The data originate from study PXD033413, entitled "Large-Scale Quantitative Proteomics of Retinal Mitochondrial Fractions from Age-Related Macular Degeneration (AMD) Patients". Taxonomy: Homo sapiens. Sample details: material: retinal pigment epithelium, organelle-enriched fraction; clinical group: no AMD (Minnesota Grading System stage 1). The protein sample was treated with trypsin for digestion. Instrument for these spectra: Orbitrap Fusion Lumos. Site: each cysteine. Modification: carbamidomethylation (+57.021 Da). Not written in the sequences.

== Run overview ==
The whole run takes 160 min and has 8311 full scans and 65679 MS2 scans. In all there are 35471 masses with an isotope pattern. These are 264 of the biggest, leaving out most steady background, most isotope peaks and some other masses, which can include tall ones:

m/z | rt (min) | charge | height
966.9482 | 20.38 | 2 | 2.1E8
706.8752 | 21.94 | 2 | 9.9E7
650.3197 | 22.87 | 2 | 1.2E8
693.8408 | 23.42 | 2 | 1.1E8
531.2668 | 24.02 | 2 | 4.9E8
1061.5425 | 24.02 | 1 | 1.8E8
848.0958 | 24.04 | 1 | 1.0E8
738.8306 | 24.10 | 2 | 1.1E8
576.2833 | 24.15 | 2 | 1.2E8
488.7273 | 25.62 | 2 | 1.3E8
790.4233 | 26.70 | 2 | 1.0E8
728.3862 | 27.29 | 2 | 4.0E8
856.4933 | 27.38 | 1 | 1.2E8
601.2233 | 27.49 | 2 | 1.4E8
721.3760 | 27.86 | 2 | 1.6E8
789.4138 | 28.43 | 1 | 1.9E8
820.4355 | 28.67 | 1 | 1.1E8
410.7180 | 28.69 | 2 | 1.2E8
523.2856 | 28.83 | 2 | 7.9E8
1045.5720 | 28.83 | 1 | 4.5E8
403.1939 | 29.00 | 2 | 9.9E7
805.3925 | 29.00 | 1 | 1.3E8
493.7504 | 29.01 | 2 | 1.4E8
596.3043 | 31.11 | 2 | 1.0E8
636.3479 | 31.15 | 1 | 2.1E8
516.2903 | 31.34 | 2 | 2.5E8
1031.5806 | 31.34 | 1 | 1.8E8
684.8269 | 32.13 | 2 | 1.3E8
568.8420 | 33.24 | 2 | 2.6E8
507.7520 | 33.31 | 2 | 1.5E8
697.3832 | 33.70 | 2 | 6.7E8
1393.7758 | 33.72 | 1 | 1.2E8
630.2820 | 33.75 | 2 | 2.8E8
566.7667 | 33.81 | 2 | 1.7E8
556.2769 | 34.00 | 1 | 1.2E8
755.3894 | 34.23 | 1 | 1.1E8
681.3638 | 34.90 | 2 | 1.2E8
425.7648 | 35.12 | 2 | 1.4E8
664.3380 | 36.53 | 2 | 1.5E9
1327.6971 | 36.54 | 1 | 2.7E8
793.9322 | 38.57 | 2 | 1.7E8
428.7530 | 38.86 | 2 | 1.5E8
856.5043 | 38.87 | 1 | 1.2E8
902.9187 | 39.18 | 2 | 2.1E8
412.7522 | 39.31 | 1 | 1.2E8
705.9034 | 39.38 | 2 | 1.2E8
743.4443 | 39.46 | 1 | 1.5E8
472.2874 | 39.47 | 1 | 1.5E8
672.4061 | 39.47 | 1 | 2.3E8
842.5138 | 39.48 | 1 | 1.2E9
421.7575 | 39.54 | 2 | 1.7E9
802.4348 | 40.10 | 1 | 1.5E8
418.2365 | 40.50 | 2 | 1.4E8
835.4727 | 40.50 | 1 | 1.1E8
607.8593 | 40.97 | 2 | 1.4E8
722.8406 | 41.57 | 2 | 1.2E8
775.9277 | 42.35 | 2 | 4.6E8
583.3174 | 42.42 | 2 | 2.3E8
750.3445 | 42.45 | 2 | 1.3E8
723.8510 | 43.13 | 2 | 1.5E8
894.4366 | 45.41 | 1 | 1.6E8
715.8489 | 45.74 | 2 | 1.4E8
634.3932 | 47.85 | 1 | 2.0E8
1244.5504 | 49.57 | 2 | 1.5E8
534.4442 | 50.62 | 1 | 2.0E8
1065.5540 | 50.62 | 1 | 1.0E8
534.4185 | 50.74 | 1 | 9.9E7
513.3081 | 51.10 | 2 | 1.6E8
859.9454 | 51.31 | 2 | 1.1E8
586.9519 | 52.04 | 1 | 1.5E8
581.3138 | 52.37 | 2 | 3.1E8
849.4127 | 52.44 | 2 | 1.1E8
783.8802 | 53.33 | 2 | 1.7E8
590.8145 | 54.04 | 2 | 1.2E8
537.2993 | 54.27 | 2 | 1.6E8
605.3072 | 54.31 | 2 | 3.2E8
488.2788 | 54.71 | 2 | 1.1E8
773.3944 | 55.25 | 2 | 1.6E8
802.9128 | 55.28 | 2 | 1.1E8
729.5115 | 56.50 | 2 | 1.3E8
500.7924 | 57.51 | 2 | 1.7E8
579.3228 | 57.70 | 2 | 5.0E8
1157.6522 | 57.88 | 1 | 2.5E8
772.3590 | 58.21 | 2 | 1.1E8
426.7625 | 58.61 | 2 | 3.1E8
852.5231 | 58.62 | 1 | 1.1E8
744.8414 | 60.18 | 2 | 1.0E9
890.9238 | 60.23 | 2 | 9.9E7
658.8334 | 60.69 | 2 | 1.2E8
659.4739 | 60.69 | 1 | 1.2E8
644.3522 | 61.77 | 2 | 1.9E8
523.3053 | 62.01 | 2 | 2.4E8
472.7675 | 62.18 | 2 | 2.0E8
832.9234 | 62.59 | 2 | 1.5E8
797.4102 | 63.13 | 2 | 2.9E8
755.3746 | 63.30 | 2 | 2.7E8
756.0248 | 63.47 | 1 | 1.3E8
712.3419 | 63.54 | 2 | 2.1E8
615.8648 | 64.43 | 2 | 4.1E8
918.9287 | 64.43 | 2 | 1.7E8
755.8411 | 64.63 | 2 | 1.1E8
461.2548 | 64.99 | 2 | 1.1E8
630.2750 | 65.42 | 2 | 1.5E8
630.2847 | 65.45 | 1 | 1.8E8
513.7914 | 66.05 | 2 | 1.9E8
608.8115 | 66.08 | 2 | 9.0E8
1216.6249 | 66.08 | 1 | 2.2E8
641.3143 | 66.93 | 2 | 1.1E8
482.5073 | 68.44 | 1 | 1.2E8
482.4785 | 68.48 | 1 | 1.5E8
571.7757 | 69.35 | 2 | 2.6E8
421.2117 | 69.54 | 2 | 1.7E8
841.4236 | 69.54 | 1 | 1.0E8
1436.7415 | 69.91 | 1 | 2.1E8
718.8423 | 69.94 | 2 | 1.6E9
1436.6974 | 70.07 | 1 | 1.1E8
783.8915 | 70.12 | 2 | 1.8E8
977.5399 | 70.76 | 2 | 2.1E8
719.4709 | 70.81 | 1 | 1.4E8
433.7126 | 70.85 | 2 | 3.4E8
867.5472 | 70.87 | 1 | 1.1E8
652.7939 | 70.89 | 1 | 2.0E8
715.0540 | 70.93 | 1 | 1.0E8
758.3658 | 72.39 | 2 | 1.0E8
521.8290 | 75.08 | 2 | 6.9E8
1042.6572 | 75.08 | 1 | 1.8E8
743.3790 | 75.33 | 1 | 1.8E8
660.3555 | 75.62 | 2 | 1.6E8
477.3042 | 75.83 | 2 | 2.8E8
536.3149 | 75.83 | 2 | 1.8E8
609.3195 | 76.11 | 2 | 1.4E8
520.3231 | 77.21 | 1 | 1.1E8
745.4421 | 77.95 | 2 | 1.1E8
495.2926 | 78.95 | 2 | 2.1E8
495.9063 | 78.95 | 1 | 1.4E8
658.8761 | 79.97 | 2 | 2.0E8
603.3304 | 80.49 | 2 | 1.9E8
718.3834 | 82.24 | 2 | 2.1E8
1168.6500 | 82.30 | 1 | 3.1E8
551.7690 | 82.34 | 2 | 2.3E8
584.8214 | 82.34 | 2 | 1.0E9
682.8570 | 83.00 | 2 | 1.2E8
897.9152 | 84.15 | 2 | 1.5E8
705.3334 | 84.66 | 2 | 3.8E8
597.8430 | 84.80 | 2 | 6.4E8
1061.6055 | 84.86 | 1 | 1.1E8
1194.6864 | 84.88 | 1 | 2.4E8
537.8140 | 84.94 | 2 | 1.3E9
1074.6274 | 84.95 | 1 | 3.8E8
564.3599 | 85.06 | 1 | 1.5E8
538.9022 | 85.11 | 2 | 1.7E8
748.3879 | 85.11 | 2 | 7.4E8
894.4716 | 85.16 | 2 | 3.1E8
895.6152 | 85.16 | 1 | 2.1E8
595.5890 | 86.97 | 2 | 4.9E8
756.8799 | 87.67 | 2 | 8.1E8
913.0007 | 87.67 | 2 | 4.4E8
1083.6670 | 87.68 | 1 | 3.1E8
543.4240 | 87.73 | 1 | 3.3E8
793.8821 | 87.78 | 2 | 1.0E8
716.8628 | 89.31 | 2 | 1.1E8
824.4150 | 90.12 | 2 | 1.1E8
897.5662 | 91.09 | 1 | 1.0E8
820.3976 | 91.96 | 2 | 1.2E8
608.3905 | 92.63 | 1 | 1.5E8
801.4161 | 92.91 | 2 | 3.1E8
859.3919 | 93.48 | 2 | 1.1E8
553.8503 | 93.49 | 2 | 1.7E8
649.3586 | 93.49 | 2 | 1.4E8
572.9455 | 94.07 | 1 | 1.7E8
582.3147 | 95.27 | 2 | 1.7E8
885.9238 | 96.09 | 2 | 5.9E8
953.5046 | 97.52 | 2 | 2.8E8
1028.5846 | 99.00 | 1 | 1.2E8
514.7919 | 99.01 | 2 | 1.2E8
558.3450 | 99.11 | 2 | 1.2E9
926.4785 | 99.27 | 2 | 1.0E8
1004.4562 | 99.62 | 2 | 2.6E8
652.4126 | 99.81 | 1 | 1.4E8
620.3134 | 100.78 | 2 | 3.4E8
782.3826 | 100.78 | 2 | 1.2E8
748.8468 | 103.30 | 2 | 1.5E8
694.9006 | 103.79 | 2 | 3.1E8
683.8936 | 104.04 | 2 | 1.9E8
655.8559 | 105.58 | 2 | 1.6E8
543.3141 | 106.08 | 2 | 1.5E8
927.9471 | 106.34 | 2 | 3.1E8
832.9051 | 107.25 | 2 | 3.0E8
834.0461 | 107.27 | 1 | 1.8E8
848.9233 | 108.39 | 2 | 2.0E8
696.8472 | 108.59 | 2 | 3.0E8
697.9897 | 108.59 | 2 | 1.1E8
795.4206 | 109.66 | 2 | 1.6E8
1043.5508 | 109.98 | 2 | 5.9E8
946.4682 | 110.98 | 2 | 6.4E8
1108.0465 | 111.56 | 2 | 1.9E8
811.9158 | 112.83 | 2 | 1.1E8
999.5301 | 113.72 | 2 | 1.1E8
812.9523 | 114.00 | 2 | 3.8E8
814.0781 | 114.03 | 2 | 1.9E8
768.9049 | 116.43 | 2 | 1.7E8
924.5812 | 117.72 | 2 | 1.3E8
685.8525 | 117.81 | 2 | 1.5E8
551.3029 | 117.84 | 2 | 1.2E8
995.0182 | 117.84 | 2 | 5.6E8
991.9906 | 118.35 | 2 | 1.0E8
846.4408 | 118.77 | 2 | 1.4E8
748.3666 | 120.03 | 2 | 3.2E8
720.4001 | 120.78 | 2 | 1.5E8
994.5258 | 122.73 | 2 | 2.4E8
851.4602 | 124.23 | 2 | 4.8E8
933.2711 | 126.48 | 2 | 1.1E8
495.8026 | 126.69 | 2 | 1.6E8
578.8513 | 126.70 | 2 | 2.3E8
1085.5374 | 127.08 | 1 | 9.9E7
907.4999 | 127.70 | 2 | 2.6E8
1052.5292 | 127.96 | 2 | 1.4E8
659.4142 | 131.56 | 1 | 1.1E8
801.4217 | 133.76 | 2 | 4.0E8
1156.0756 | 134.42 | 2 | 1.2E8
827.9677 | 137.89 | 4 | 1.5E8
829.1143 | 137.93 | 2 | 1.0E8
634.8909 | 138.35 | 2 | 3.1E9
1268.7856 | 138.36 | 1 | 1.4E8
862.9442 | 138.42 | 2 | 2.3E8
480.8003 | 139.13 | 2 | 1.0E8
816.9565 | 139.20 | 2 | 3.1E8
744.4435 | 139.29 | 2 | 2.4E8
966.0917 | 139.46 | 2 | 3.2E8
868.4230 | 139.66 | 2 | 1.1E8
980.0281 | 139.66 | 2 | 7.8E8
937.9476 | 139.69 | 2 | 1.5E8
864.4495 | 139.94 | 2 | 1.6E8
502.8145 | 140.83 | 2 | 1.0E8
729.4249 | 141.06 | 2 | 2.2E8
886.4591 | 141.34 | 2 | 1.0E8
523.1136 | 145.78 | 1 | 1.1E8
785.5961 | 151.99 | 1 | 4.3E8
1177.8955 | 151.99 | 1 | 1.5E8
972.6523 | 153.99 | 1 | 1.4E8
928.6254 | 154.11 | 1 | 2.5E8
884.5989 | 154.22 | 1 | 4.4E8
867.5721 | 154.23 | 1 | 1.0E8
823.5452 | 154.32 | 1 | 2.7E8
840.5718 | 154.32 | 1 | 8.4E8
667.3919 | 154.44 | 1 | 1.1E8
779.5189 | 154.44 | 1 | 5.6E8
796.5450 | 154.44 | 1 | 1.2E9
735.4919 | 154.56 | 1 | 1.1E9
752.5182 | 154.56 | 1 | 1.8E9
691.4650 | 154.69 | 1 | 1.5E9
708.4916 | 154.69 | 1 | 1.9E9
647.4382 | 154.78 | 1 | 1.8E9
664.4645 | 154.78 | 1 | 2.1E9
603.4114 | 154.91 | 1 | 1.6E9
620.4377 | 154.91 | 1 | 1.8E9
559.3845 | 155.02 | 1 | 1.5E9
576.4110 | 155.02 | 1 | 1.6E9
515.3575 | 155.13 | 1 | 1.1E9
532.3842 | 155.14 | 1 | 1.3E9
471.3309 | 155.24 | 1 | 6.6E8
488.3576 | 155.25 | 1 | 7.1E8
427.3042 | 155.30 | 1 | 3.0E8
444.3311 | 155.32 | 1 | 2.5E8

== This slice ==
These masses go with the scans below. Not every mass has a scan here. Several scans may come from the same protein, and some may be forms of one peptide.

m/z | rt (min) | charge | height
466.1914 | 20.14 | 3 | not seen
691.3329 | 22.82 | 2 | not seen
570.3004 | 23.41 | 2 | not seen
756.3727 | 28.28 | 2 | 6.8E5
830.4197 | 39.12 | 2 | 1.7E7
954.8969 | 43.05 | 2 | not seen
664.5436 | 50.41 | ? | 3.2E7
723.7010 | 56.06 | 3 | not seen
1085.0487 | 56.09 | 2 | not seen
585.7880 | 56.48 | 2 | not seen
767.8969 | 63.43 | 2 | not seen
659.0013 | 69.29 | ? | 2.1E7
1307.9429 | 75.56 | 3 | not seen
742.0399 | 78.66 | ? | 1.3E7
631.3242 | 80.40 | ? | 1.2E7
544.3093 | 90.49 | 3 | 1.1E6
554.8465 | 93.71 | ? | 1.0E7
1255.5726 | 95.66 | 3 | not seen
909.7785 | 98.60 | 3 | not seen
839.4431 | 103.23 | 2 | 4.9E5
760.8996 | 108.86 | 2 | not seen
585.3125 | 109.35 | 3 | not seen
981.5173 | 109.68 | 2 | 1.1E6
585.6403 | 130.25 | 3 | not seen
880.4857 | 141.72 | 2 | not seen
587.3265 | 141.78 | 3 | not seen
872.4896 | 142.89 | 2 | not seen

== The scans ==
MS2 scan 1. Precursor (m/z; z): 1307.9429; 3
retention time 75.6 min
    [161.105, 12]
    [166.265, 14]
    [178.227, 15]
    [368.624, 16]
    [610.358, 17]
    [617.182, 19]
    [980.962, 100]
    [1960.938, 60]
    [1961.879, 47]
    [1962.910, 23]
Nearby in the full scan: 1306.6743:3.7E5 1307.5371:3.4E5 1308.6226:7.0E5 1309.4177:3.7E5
Sequence: DWEESRQM(+15.99)VGALLEDRAHQHLVDFDCHLDDIR (prob. 0.20); alternatively DGYAVRAADGPGDRFIIGESQAGEQPTQTVM(+15.99)PGQVMR selected as M+1 (prob. 0.05); alternatively other (prob. 0.75)
Peak labels under the best match: no assignments

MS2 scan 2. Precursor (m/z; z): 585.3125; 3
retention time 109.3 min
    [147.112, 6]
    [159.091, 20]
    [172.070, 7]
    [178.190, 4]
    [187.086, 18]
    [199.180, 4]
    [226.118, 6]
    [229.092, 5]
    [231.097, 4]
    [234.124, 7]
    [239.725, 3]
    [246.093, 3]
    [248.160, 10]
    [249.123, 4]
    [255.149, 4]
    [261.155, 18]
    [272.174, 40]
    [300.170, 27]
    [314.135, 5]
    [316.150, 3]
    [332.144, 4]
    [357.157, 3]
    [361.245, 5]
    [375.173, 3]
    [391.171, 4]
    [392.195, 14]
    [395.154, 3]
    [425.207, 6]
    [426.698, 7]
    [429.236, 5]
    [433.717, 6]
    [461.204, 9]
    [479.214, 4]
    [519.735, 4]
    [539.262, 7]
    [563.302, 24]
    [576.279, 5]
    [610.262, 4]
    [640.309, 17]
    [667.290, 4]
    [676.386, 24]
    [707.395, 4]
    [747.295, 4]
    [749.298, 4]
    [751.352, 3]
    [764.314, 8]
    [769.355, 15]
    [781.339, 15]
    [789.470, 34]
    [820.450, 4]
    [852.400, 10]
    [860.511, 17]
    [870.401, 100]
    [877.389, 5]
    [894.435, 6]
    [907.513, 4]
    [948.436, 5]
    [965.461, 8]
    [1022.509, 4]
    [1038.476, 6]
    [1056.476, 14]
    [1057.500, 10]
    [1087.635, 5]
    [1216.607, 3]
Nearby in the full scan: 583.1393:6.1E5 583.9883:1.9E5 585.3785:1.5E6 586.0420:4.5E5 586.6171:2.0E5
Sequence: NGGLGHMNIALLSDLTK (prob. 0.99)
Peak labels:
y1	147.112
b2	172.070
b3	229.092
y2	248.160
internal-LSD	316.150
y3	361.245
b8^2	391.171
internal-LLSD	429.236
y5	563.302
b7	667.290
y6	676.386
b8-17	764.314
b8	781.339
y7	789.470
y16^2	820.450
y8	860.511
b9-17	877.389
b10-17	948.436
b10	965.461
y10	1087.635

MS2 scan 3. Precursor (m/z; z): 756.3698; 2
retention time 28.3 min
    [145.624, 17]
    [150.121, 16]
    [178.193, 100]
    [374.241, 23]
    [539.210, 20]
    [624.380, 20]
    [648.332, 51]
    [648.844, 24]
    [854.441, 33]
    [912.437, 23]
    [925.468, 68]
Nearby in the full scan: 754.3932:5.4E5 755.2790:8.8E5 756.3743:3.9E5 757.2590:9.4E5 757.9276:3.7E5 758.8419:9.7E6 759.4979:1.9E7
Sequence: ESPSSVADDHLVQK (prob. 0.90)
Peak labels:
y3	374.241
y5	624.380
y12^2	648.332
y7	854.441
y8	925.468

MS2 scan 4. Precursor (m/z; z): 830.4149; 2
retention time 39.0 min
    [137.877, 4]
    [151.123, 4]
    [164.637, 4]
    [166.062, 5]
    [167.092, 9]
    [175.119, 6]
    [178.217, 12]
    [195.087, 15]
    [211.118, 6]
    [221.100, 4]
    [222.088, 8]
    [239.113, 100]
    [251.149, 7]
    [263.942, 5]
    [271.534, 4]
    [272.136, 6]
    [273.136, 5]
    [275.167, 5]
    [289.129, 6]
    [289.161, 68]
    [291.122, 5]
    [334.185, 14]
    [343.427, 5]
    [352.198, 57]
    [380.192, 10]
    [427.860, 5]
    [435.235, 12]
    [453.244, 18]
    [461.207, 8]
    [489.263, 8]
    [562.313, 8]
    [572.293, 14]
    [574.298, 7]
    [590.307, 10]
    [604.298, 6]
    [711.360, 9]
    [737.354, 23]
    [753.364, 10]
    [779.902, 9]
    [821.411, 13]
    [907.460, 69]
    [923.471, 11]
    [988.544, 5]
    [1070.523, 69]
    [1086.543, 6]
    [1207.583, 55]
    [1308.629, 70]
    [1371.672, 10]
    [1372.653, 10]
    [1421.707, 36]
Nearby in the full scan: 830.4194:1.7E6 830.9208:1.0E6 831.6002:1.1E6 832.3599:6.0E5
Sequence: THLTHYGIYLGDNR (prob. 0.99)
Peak labels:
y1	175.119
a2	211.118
b2-18	221.100
b2	239.113
internal-HL	251.149
y2-17	272.136
y2	289.161
b3-18	334.185
b3	352.198
b4-18	435.235
b4	453.244
y4	461.207
b5-18	572.293
y5	574.298
b5	590.307
y10^2	604.298
y12^2	711.360
y6	737.354
b6	753.364
prec-18^2	821.411
y8	907.460
b8	923.471
y9	1070.523
b9	1086.543
y10	1207.583
y11	1308.629
b12	1371.672
y12	1421.707

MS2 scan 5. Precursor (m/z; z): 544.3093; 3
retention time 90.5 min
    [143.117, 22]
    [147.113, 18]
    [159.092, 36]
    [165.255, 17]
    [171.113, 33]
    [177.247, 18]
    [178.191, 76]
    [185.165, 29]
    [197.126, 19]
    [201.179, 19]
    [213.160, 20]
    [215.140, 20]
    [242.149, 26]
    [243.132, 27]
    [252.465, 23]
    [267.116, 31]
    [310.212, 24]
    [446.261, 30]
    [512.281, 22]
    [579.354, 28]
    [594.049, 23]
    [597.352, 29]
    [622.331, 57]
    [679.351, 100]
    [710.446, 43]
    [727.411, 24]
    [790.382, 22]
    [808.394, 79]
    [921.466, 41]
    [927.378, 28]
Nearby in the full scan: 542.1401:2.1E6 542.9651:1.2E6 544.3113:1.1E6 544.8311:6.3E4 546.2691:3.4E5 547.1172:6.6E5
Sequence: TPLVSVLLEGPPHSGK (prob. 0.90)
Peak labels:
y1	147.113
a2	171.113
internal-LV-28	185.165
internal-LV	213.160
internal-LE-28	215.140
internal-LE	243.132
internal-PLV	310.212
b6-18	579.354
y6	622.331
y7	679.351
b7	710.446
y8-18	790.382
y8	808.394

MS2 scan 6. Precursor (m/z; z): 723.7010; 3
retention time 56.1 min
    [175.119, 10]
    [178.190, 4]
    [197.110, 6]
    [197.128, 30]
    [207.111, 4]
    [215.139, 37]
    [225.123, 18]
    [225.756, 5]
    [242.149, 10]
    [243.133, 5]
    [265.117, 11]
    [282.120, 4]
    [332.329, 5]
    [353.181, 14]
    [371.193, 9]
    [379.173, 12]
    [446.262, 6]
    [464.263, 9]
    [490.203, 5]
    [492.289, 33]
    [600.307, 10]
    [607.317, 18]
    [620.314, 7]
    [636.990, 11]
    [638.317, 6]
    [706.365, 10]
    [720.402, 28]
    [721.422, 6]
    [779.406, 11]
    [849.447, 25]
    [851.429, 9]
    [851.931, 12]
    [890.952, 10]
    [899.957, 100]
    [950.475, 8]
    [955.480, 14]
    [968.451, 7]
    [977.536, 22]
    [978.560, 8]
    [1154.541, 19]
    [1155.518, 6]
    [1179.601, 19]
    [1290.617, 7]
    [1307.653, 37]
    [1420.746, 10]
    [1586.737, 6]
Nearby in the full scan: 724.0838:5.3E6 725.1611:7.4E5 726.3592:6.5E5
Sequence: ELQPGSHIQSDKEIDAFVR (prob. 0.99)
Peak labels:
y1	175.119
a2	215.139
b2-18	225.123
internal-LQ	242.149
b2	243.133
internal-GSH	282.120
b3-18	353.181
b3	371.193
internal-PGSH	379.173
y4	492.289
y16^3	600.307
y5	607.317
internal-PGSHIQ	620.314
y6	720.402
y13^2	779.406
y7	849.447
y15^2	851.429
y15^2+i	851.931
y16-18^2	890.952
y16^2	899.957
y17-17^2	955.480
y8	977.536
y10	1179.601
y11-17	1290.617
y11	1307.653
y12	1420.746

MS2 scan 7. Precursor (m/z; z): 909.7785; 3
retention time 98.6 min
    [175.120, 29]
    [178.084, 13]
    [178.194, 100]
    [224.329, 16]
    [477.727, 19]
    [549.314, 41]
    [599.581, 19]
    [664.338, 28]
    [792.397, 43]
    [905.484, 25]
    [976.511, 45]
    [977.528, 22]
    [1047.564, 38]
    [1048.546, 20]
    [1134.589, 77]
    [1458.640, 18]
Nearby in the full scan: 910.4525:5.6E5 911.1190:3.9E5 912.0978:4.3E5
Sequence: VANCNLHNQSVGEGISAAIQDFQVR (prob. 0.90)
Peak labels:
y1	175.120
y4	549.314
y5	664.338
y6	792.397
y7	905.484
y8	976.511
y9	1047.564
y10	1134.589

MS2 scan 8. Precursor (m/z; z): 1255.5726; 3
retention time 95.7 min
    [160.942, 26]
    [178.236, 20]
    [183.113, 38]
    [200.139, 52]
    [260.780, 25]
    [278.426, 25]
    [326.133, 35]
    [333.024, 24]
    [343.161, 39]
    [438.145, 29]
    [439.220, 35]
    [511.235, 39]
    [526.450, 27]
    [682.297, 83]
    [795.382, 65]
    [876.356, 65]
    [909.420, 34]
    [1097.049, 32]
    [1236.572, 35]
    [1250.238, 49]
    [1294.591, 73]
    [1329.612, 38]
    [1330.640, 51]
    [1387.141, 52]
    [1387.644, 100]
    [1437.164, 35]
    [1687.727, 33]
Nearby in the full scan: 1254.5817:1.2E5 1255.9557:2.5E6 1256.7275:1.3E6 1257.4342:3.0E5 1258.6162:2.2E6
Sequence: unidentified

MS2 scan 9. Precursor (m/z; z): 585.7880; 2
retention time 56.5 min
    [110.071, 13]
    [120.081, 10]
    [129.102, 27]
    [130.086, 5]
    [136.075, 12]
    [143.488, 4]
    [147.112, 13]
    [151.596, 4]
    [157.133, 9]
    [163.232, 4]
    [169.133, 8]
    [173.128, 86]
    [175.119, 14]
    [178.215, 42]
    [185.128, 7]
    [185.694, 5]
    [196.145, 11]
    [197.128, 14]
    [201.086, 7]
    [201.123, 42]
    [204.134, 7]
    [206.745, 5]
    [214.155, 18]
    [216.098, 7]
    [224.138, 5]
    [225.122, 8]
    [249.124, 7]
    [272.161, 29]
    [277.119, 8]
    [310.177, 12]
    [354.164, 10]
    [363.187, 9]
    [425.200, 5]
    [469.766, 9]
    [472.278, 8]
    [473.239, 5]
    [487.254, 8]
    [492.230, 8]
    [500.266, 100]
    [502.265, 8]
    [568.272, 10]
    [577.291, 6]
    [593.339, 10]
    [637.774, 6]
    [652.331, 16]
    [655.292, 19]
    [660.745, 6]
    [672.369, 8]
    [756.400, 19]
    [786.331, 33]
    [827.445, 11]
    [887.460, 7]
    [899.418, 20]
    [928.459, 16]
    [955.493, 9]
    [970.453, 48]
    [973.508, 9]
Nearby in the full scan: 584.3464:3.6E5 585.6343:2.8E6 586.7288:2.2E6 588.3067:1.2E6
Sequence: SLALMYESEK (prob. 0.99)
Peak labels:
y1-18	129.102
y1-17	130.086
imm Y	136.075
y1	147.112
a2	173.128
b2	201.123
b3	272.161
y3	363.187
y4	492.230
y5	655.292
y6	786.331
y7	899.418
y8	970.453

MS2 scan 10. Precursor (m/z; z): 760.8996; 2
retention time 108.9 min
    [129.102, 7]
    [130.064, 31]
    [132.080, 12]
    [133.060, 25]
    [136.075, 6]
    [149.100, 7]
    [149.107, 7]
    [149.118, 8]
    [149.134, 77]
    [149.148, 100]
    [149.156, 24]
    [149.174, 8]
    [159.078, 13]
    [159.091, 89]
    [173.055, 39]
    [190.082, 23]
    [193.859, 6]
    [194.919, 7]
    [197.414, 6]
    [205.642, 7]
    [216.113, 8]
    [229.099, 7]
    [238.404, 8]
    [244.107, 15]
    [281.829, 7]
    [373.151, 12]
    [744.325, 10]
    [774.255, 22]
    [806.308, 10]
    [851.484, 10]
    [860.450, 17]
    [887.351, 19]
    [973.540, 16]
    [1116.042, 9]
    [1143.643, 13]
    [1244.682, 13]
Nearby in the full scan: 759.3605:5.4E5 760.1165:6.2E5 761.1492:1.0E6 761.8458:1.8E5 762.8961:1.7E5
Sequence: FETGLIELELSNR (prob. 0.90)
Peak labels:
y7	860.450
y8	973.540
y10	1143.643
y11	1244.682

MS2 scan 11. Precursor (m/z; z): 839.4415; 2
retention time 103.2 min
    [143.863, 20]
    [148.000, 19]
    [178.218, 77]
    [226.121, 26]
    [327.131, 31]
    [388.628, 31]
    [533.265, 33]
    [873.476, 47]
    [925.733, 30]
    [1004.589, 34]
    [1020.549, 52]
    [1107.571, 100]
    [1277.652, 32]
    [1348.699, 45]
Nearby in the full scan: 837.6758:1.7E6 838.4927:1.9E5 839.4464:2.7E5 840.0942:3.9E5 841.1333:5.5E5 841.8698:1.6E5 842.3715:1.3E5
Sequence: ISEAGLSFNLIQTER (prob. 0.90)
Peak labels:
y4	533.265
y7	873.476
y8	1020.549
y9	1107.571
y12	1348.699

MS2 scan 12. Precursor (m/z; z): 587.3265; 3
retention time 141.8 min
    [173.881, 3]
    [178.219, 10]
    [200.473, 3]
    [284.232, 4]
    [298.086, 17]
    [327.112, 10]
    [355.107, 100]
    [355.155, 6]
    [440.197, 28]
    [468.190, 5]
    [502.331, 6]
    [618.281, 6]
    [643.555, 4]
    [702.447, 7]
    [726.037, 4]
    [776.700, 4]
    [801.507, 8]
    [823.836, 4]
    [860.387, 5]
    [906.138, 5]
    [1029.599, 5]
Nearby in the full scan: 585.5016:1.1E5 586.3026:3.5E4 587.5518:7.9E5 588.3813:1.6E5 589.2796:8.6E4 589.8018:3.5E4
Sequence: M(+15.99)KNPMLEVVSLLLEK (prob. 0.55); alternatively MKNPM(+15.99)LEVVSLLLEK (prob. 0.35)
Peak labels under the best match:
y4	502.331
b5	618.281
y6	702.447
y7	801.507
b7	860.387
y9	1029.599

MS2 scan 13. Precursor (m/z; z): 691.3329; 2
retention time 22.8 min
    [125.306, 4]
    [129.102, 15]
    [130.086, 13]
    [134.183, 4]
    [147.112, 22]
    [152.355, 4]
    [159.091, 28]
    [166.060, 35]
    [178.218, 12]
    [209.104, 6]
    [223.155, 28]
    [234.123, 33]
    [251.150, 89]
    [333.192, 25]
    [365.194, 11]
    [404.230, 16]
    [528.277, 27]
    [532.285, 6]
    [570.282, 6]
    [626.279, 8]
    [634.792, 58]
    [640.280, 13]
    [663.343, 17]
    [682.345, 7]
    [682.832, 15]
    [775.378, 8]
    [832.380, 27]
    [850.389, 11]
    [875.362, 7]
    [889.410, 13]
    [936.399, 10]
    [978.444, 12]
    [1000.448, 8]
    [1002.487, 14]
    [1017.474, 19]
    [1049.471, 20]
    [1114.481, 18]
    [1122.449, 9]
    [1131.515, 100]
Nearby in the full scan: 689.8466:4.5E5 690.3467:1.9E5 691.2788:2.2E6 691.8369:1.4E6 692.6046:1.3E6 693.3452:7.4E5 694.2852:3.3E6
Sequence: IHNQNNEQAWK (prob. 0.99)
Peak labels:
y1-18	129.102
y1-17	130.086
y1	147.112
imm W	159.091
a2	223.155
b2	251.150
y2	333.192
b3	365.194
y3	404.230
y4	532.285
y10-17^2	626.279
y10^2	634.792
prec-17^2	682.832
y6	775.378
b7-18	832.380
b7	850.389
y7	889.410
b8	978.444
y8-17	1000.448
y8	1017.474
b9	1049.471
y9-17	1114.481
y9	1131.515

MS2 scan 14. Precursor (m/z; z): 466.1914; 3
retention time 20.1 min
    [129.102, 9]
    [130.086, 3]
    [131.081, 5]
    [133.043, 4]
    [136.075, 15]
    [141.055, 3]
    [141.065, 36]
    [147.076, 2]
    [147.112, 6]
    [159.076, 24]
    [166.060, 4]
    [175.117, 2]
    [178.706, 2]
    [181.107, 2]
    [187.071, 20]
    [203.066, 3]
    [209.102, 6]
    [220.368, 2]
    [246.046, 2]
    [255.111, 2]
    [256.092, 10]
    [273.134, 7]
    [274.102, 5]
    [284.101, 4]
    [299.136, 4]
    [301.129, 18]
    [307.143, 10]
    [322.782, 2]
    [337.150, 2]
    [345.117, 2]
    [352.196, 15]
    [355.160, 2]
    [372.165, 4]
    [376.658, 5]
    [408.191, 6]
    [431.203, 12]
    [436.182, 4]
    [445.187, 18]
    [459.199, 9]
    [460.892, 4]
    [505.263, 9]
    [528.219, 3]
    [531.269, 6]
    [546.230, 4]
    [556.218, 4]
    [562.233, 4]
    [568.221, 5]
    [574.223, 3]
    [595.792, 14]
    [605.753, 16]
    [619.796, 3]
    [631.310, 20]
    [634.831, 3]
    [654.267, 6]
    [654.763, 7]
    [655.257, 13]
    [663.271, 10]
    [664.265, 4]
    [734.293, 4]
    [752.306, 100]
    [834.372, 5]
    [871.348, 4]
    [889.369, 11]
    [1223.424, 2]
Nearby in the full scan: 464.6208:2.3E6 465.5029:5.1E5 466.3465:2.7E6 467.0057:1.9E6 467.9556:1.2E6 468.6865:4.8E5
Sequence: ADSAYHPSCTCK (prob. 0.99)
Peak labels:
y1-18	129.102
y1-17	130.086
imm C(cam)	133.043
imm Y	136.075
y1	147.112
a2	159.076
b2	187.071
internal-DS	203.066
b3-18	256.092
internal-YH-28	273.134
b3	274.102
internal-YH	301.129
y2	307.143
internal-AYH	372.165
y6^2	376.658
y3	408.191
y7-18^2	436.182
y7^2	445.187
internal-SAYH	459.199
y9^2	562.233
y4	568.221
y10^2	605.753
y11-18^2	654.267
y11-17^2	654.763
y5	655.257
y11^2	663.271
y6-18	734.293
y6	752.306
y7-18	871.348
y7	889.369

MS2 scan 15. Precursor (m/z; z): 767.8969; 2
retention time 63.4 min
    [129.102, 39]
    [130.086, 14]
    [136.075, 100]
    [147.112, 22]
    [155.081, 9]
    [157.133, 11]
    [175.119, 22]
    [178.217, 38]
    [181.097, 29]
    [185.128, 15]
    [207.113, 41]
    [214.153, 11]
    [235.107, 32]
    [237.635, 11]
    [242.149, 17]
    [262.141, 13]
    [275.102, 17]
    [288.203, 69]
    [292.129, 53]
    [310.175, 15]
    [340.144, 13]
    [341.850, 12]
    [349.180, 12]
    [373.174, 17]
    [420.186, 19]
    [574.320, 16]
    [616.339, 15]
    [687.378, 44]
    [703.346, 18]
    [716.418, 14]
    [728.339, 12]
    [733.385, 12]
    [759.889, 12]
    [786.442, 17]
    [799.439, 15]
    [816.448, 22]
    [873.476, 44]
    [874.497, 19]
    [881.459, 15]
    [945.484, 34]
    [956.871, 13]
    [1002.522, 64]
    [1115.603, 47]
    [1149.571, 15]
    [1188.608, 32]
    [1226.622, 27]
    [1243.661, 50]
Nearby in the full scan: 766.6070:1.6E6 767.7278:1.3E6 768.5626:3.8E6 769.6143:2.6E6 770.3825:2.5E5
Sequence: YQQLESVAVNDIR (prob. 0.99)
Peak labels:
imm Y	136.075
y1	175.119
internal-QL-28	214.153
internal-QL	242.149
b2-17	275.102
y2	288.203
b2	292.129
b3	420.186
y5	616.339
y6	687.378
y7	786.442
y8	873.476
y9	1002.522
y10	1115.603
y11-17	1226.622
y11	1243.661
Probably mixed in: AYIDKEIEALQDK, 2+, precursor 768.40. Ions: y1 147.112, b2 235.107, y2 262.141, y5 574.320, y7 816.448, y8 945.484, y10 1188.608

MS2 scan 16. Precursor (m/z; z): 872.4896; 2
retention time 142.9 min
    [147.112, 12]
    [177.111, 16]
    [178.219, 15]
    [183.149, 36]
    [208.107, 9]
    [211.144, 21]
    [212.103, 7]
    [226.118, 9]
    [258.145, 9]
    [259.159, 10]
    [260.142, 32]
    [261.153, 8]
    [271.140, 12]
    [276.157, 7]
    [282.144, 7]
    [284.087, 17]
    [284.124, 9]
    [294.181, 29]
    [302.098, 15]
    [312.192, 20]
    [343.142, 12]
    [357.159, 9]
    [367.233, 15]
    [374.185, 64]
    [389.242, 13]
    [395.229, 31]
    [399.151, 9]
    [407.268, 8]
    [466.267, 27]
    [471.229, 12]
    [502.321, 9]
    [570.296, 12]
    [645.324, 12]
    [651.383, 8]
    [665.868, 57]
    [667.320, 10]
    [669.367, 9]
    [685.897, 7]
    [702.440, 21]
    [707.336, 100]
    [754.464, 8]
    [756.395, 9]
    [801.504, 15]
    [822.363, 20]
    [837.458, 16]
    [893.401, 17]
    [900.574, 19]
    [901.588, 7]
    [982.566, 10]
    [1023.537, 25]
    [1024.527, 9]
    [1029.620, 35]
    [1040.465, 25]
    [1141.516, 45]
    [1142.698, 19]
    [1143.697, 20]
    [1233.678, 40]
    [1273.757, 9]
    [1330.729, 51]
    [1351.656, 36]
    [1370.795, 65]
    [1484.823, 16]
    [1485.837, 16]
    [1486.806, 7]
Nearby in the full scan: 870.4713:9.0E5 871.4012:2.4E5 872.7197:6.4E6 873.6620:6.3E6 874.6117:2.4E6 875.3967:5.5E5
Sequence: MKNPMLEVVSLLLEK (prob. 0.99)
Peak labels:
y1	147.112
y2-18	258.145
b2	260.142
y2	276.157
internal-NPM	343.142
b3-17	357.159
b3	374.185
y3	389.242
b4	471.229
y4	502.321
internal-PMLEV	570.296
b12-18^2	669.367
y12^2	685.897
y6	702.440
y7	801.504
y8	900.574
b9-18	1024.527
y9	1029.620
y10	1142.698
y10+i	1143.697
y11	1273.757
y12	1370.795
y13	1484.823
y13+i	1485.837

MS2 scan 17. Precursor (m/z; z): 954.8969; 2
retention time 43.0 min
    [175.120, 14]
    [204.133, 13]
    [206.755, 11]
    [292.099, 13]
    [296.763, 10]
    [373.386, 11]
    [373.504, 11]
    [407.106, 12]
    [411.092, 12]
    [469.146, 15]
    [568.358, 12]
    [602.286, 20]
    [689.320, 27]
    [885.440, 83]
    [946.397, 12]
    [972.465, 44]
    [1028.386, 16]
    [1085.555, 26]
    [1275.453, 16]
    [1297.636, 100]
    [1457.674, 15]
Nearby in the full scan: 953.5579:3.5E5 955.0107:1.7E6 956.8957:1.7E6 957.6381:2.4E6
Sequence: SGM(+15.99)CCPDLSPVSGPGTDR (prob. 0.99)
Peak labels:
y1	175.120
b3	292.099
y6	602.286
y7	689.320
y9	885.440
prec-17^2	946.397
y10	972.465
y11	1085.555
y13	1297.636
y14	1457.674

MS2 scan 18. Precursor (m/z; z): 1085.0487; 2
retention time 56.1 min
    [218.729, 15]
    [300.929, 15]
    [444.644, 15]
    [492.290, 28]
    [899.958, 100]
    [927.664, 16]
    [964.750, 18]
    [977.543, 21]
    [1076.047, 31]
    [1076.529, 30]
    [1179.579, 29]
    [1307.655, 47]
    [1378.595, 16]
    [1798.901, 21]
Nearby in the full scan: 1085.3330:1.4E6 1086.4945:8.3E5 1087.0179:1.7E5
The same neutral mass as scan 6, at another charge and at about the same time. Recurring here: scan 6's y4, y8, y10, y11 and y16^2.
Sequence: ELQPGSHIQSDKEIDAFVR (prob. 0.90)
Peak labels:
y4	492.290
y16^2	899.958
y8	977.543
prec-18^2	1076.047
prec-17^2	1076.529
y10	1179.579
y11	1307.655
y16	1798.901

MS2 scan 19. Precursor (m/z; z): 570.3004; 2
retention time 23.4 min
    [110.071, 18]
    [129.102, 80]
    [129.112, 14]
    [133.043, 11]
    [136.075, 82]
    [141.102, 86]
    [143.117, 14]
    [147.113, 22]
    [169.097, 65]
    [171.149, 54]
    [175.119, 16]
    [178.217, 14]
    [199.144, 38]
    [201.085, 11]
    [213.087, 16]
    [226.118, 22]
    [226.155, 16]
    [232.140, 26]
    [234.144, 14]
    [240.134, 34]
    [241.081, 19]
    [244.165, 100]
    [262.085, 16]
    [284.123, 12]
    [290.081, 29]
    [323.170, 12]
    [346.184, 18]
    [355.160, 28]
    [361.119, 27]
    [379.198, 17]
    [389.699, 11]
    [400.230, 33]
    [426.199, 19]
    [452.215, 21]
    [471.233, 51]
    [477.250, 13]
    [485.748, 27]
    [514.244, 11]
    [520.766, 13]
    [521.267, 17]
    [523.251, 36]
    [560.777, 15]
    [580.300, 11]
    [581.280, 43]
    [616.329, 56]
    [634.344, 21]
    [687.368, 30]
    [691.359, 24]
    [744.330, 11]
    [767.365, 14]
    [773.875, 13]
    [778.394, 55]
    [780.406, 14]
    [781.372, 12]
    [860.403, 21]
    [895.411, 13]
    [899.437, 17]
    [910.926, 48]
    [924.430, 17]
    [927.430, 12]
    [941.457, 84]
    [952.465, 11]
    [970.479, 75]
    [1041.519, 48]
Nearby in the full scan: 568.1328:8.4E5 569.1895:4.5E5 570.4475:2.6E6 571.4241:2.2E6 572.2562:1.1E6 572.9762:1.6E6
Sequence: VVYSGPHPQR (prob. 0.99)
Peak labels:
imm H	110.071
imm R	129.112
imm Y	136.075
a2	171.149
y1	175.119
b2	199.144
y6^2	346.184
y7^2	389.699
y3	400.230
y8^2	471.233
y9^2	520.766
y9^2+i	521.267
y5	634.344
y6	691.359
y7	778.394
y8-17	924.430
y8	941.457

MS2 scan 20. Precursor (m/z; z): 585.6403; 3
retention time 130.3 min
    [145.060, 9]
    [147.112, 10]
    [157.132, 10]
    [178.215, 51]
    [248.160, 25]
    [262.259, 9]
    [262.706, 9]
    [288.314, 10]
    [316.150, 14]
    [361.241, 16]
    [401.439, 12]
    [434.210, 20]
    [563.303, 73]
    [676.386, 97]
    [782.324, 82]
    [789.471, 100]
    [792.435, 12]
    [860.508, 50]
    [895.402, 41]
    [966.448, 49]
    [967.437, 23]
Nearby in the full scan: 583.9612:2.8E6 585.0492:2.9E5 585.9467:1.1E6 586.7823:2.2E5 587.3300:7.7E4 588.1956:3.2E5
Relative to scan 2, the neutral mass is about 0.98 Da heavier. The peaks in common include scan 2's y1, y2, y3, y5, y6, y7 and y8. Shifted by that mass: scan 2's b8 to 782.324, b10 to 966.448.
Sequence: N(+0.98)GGLGHMNIALLSDLTK (prob. 0.80); alternatively NGGLGHMN(+0.98)IALLSDLTK (prob. 0.15)
Peak labels under the best match:
a2	145.060
y1	147.112
y2	248.160
internal-LSD	316.150
y3	361.241
y5	563.303
y6	676.386
b8	782.324
y7	789.471
y8	860.508
b9	895.402
b10	966.448

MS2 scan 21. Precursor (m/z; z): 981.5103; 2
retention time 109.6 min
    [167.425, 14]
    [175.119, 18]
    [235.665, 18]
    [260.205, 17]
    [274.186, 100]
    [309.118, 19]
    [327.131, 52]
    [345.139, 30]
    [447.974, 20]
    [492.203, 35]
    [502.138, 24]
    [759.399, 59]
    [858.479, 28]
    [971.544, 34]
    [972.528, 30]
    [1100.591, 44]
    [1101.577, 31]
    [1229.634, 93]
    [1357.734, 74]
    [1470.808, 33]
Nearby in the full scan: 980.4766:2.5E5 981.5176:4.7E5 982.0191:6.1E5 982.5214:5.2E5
Sequence: ESQFLKEELVAAVEDVR (prob. 0.99)
Peak labels:
y1	175.119
y2	274.186
b3-18	327.131
b3	345.139
b4	492.203
y7	759.399
y8	858.479
y9	971.544
y10	1100.591
y11	1229.634
y12	1357.734
y13	1470.808

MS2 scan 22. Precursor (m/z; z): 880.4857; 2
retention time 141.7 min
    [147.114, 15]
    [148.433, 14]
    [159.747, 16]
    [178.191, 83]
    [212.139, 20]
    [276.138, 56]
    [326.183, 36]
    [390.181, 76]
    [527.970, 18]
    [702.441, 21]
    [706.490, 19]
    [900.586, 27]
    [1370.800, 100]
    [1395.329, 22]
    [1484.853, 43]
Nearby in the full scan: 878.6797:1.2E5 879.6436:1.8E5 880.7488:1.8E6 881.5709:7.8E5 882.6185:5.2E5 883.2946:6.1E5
Against scan 16, the neutral mass is about 15.99 Da heavier. Recurring here: that scan's y1, y6, y8, y12 and y13. Moved by the same mass: that scan's b2 to 276.138, b3 to 390.181.
Sequence: M(+15.99)KNPMLEVVSLLLEK (prob. 0.90)
Peak labels:
y1	147.114
b2-64	212.139
b2	276.138
b3-64	326.183
b3	390.181
y6	702.441
y8	900.586
y12	1370.800
y13	1484.853

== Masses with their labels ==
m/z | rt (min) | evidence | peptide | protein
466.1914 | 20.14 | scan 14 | ADSAYHPSCTCK | CHDH
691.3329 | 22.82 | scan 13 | IHNQNNEQAWK | HCCS
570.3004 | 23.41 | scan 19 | VVYSGPHPQR | HYCC1
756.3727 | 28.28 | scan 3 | ESPSSVADDHLVQK | BLTP1
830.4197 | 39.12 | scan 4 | THLTHYGIYLGDNR | LRAT
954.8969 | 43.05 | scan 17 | SGM(+15.99)CCPDLSPVSGPGTDR | TYRP1
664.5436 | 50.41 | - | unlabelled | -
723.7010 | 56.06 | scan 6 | ELQPGSHIQSDKEIDAFVR | CHDH
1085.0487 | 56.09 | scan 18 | ELQPGSHIQSDKEIDAFVR | CHDH
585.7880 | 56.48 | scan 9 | SLALMYESEK | SNAP29
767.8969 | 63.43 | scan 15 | YQQLESVAVNDIR | BLTP1
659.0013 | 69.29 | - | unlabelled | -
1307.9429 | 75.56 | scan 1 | DWEESRQM(+15.99)VGALLEDRAHQHLVDFDCHLDDIR (only a guess) | -
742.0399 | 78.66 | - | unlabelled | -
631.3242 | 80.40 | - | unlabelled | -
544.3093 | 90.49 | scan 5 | TPLVSVLLEGPPHSGK | NSF
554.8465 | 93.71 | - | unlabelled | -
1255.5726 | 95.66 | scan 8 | unlabelled | -
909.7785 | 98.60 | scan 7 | VANCNLHNQSVGEGISAAIQDFQVR | BLTP1
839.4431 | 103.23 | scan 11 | ISEAGLSFNLIQTER | SPHK2
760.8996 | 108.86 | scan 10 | FETGLIELELSNR | BLTP1
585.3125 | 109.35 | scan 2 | NGGLGHMNIALLSDLTK | PRDX3
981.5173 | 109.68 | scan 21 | ESQFLKEELVAAVEDVR | CTNNA1
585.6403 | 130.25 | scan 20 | N(+0.98)GGLGHMNIALLSDLTK (site uncertain) | PRDX3
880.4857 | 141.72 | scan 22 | M(+15.99)KNPMLEVVSLLLEK | LRAT
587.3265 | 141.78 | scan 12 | M(+15.99)KNPMLEVVSLLLEK (site uncertain) | LRAT
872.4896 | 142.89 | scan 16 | MKNPMLEVVSLLLEK | LRAT

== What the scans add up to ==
- Scans 3, 7, 10 and 15: 4 peptides of Bridge-like lipid transfer protein family member 1 (BLTP1, Q2LD37). These scans cover residues 1020-1044, 1251-1264, 3178-3190 and 3573-3585 of its 5005 residues.
- Scans 4, 12, 16 and 22: 2 peptides of Lecithin retinol acyltransferase (LRAT, O95237). These scans cover residues 1-15 and 56-69 of its 230 residues.
- Scans 6, 14 and 18: 2 peptides of Choline dehydrogenase, mitochondrial (CHDH, Q8NE62). These scans cover residues 485-503 and 506-517 of its 594 residues.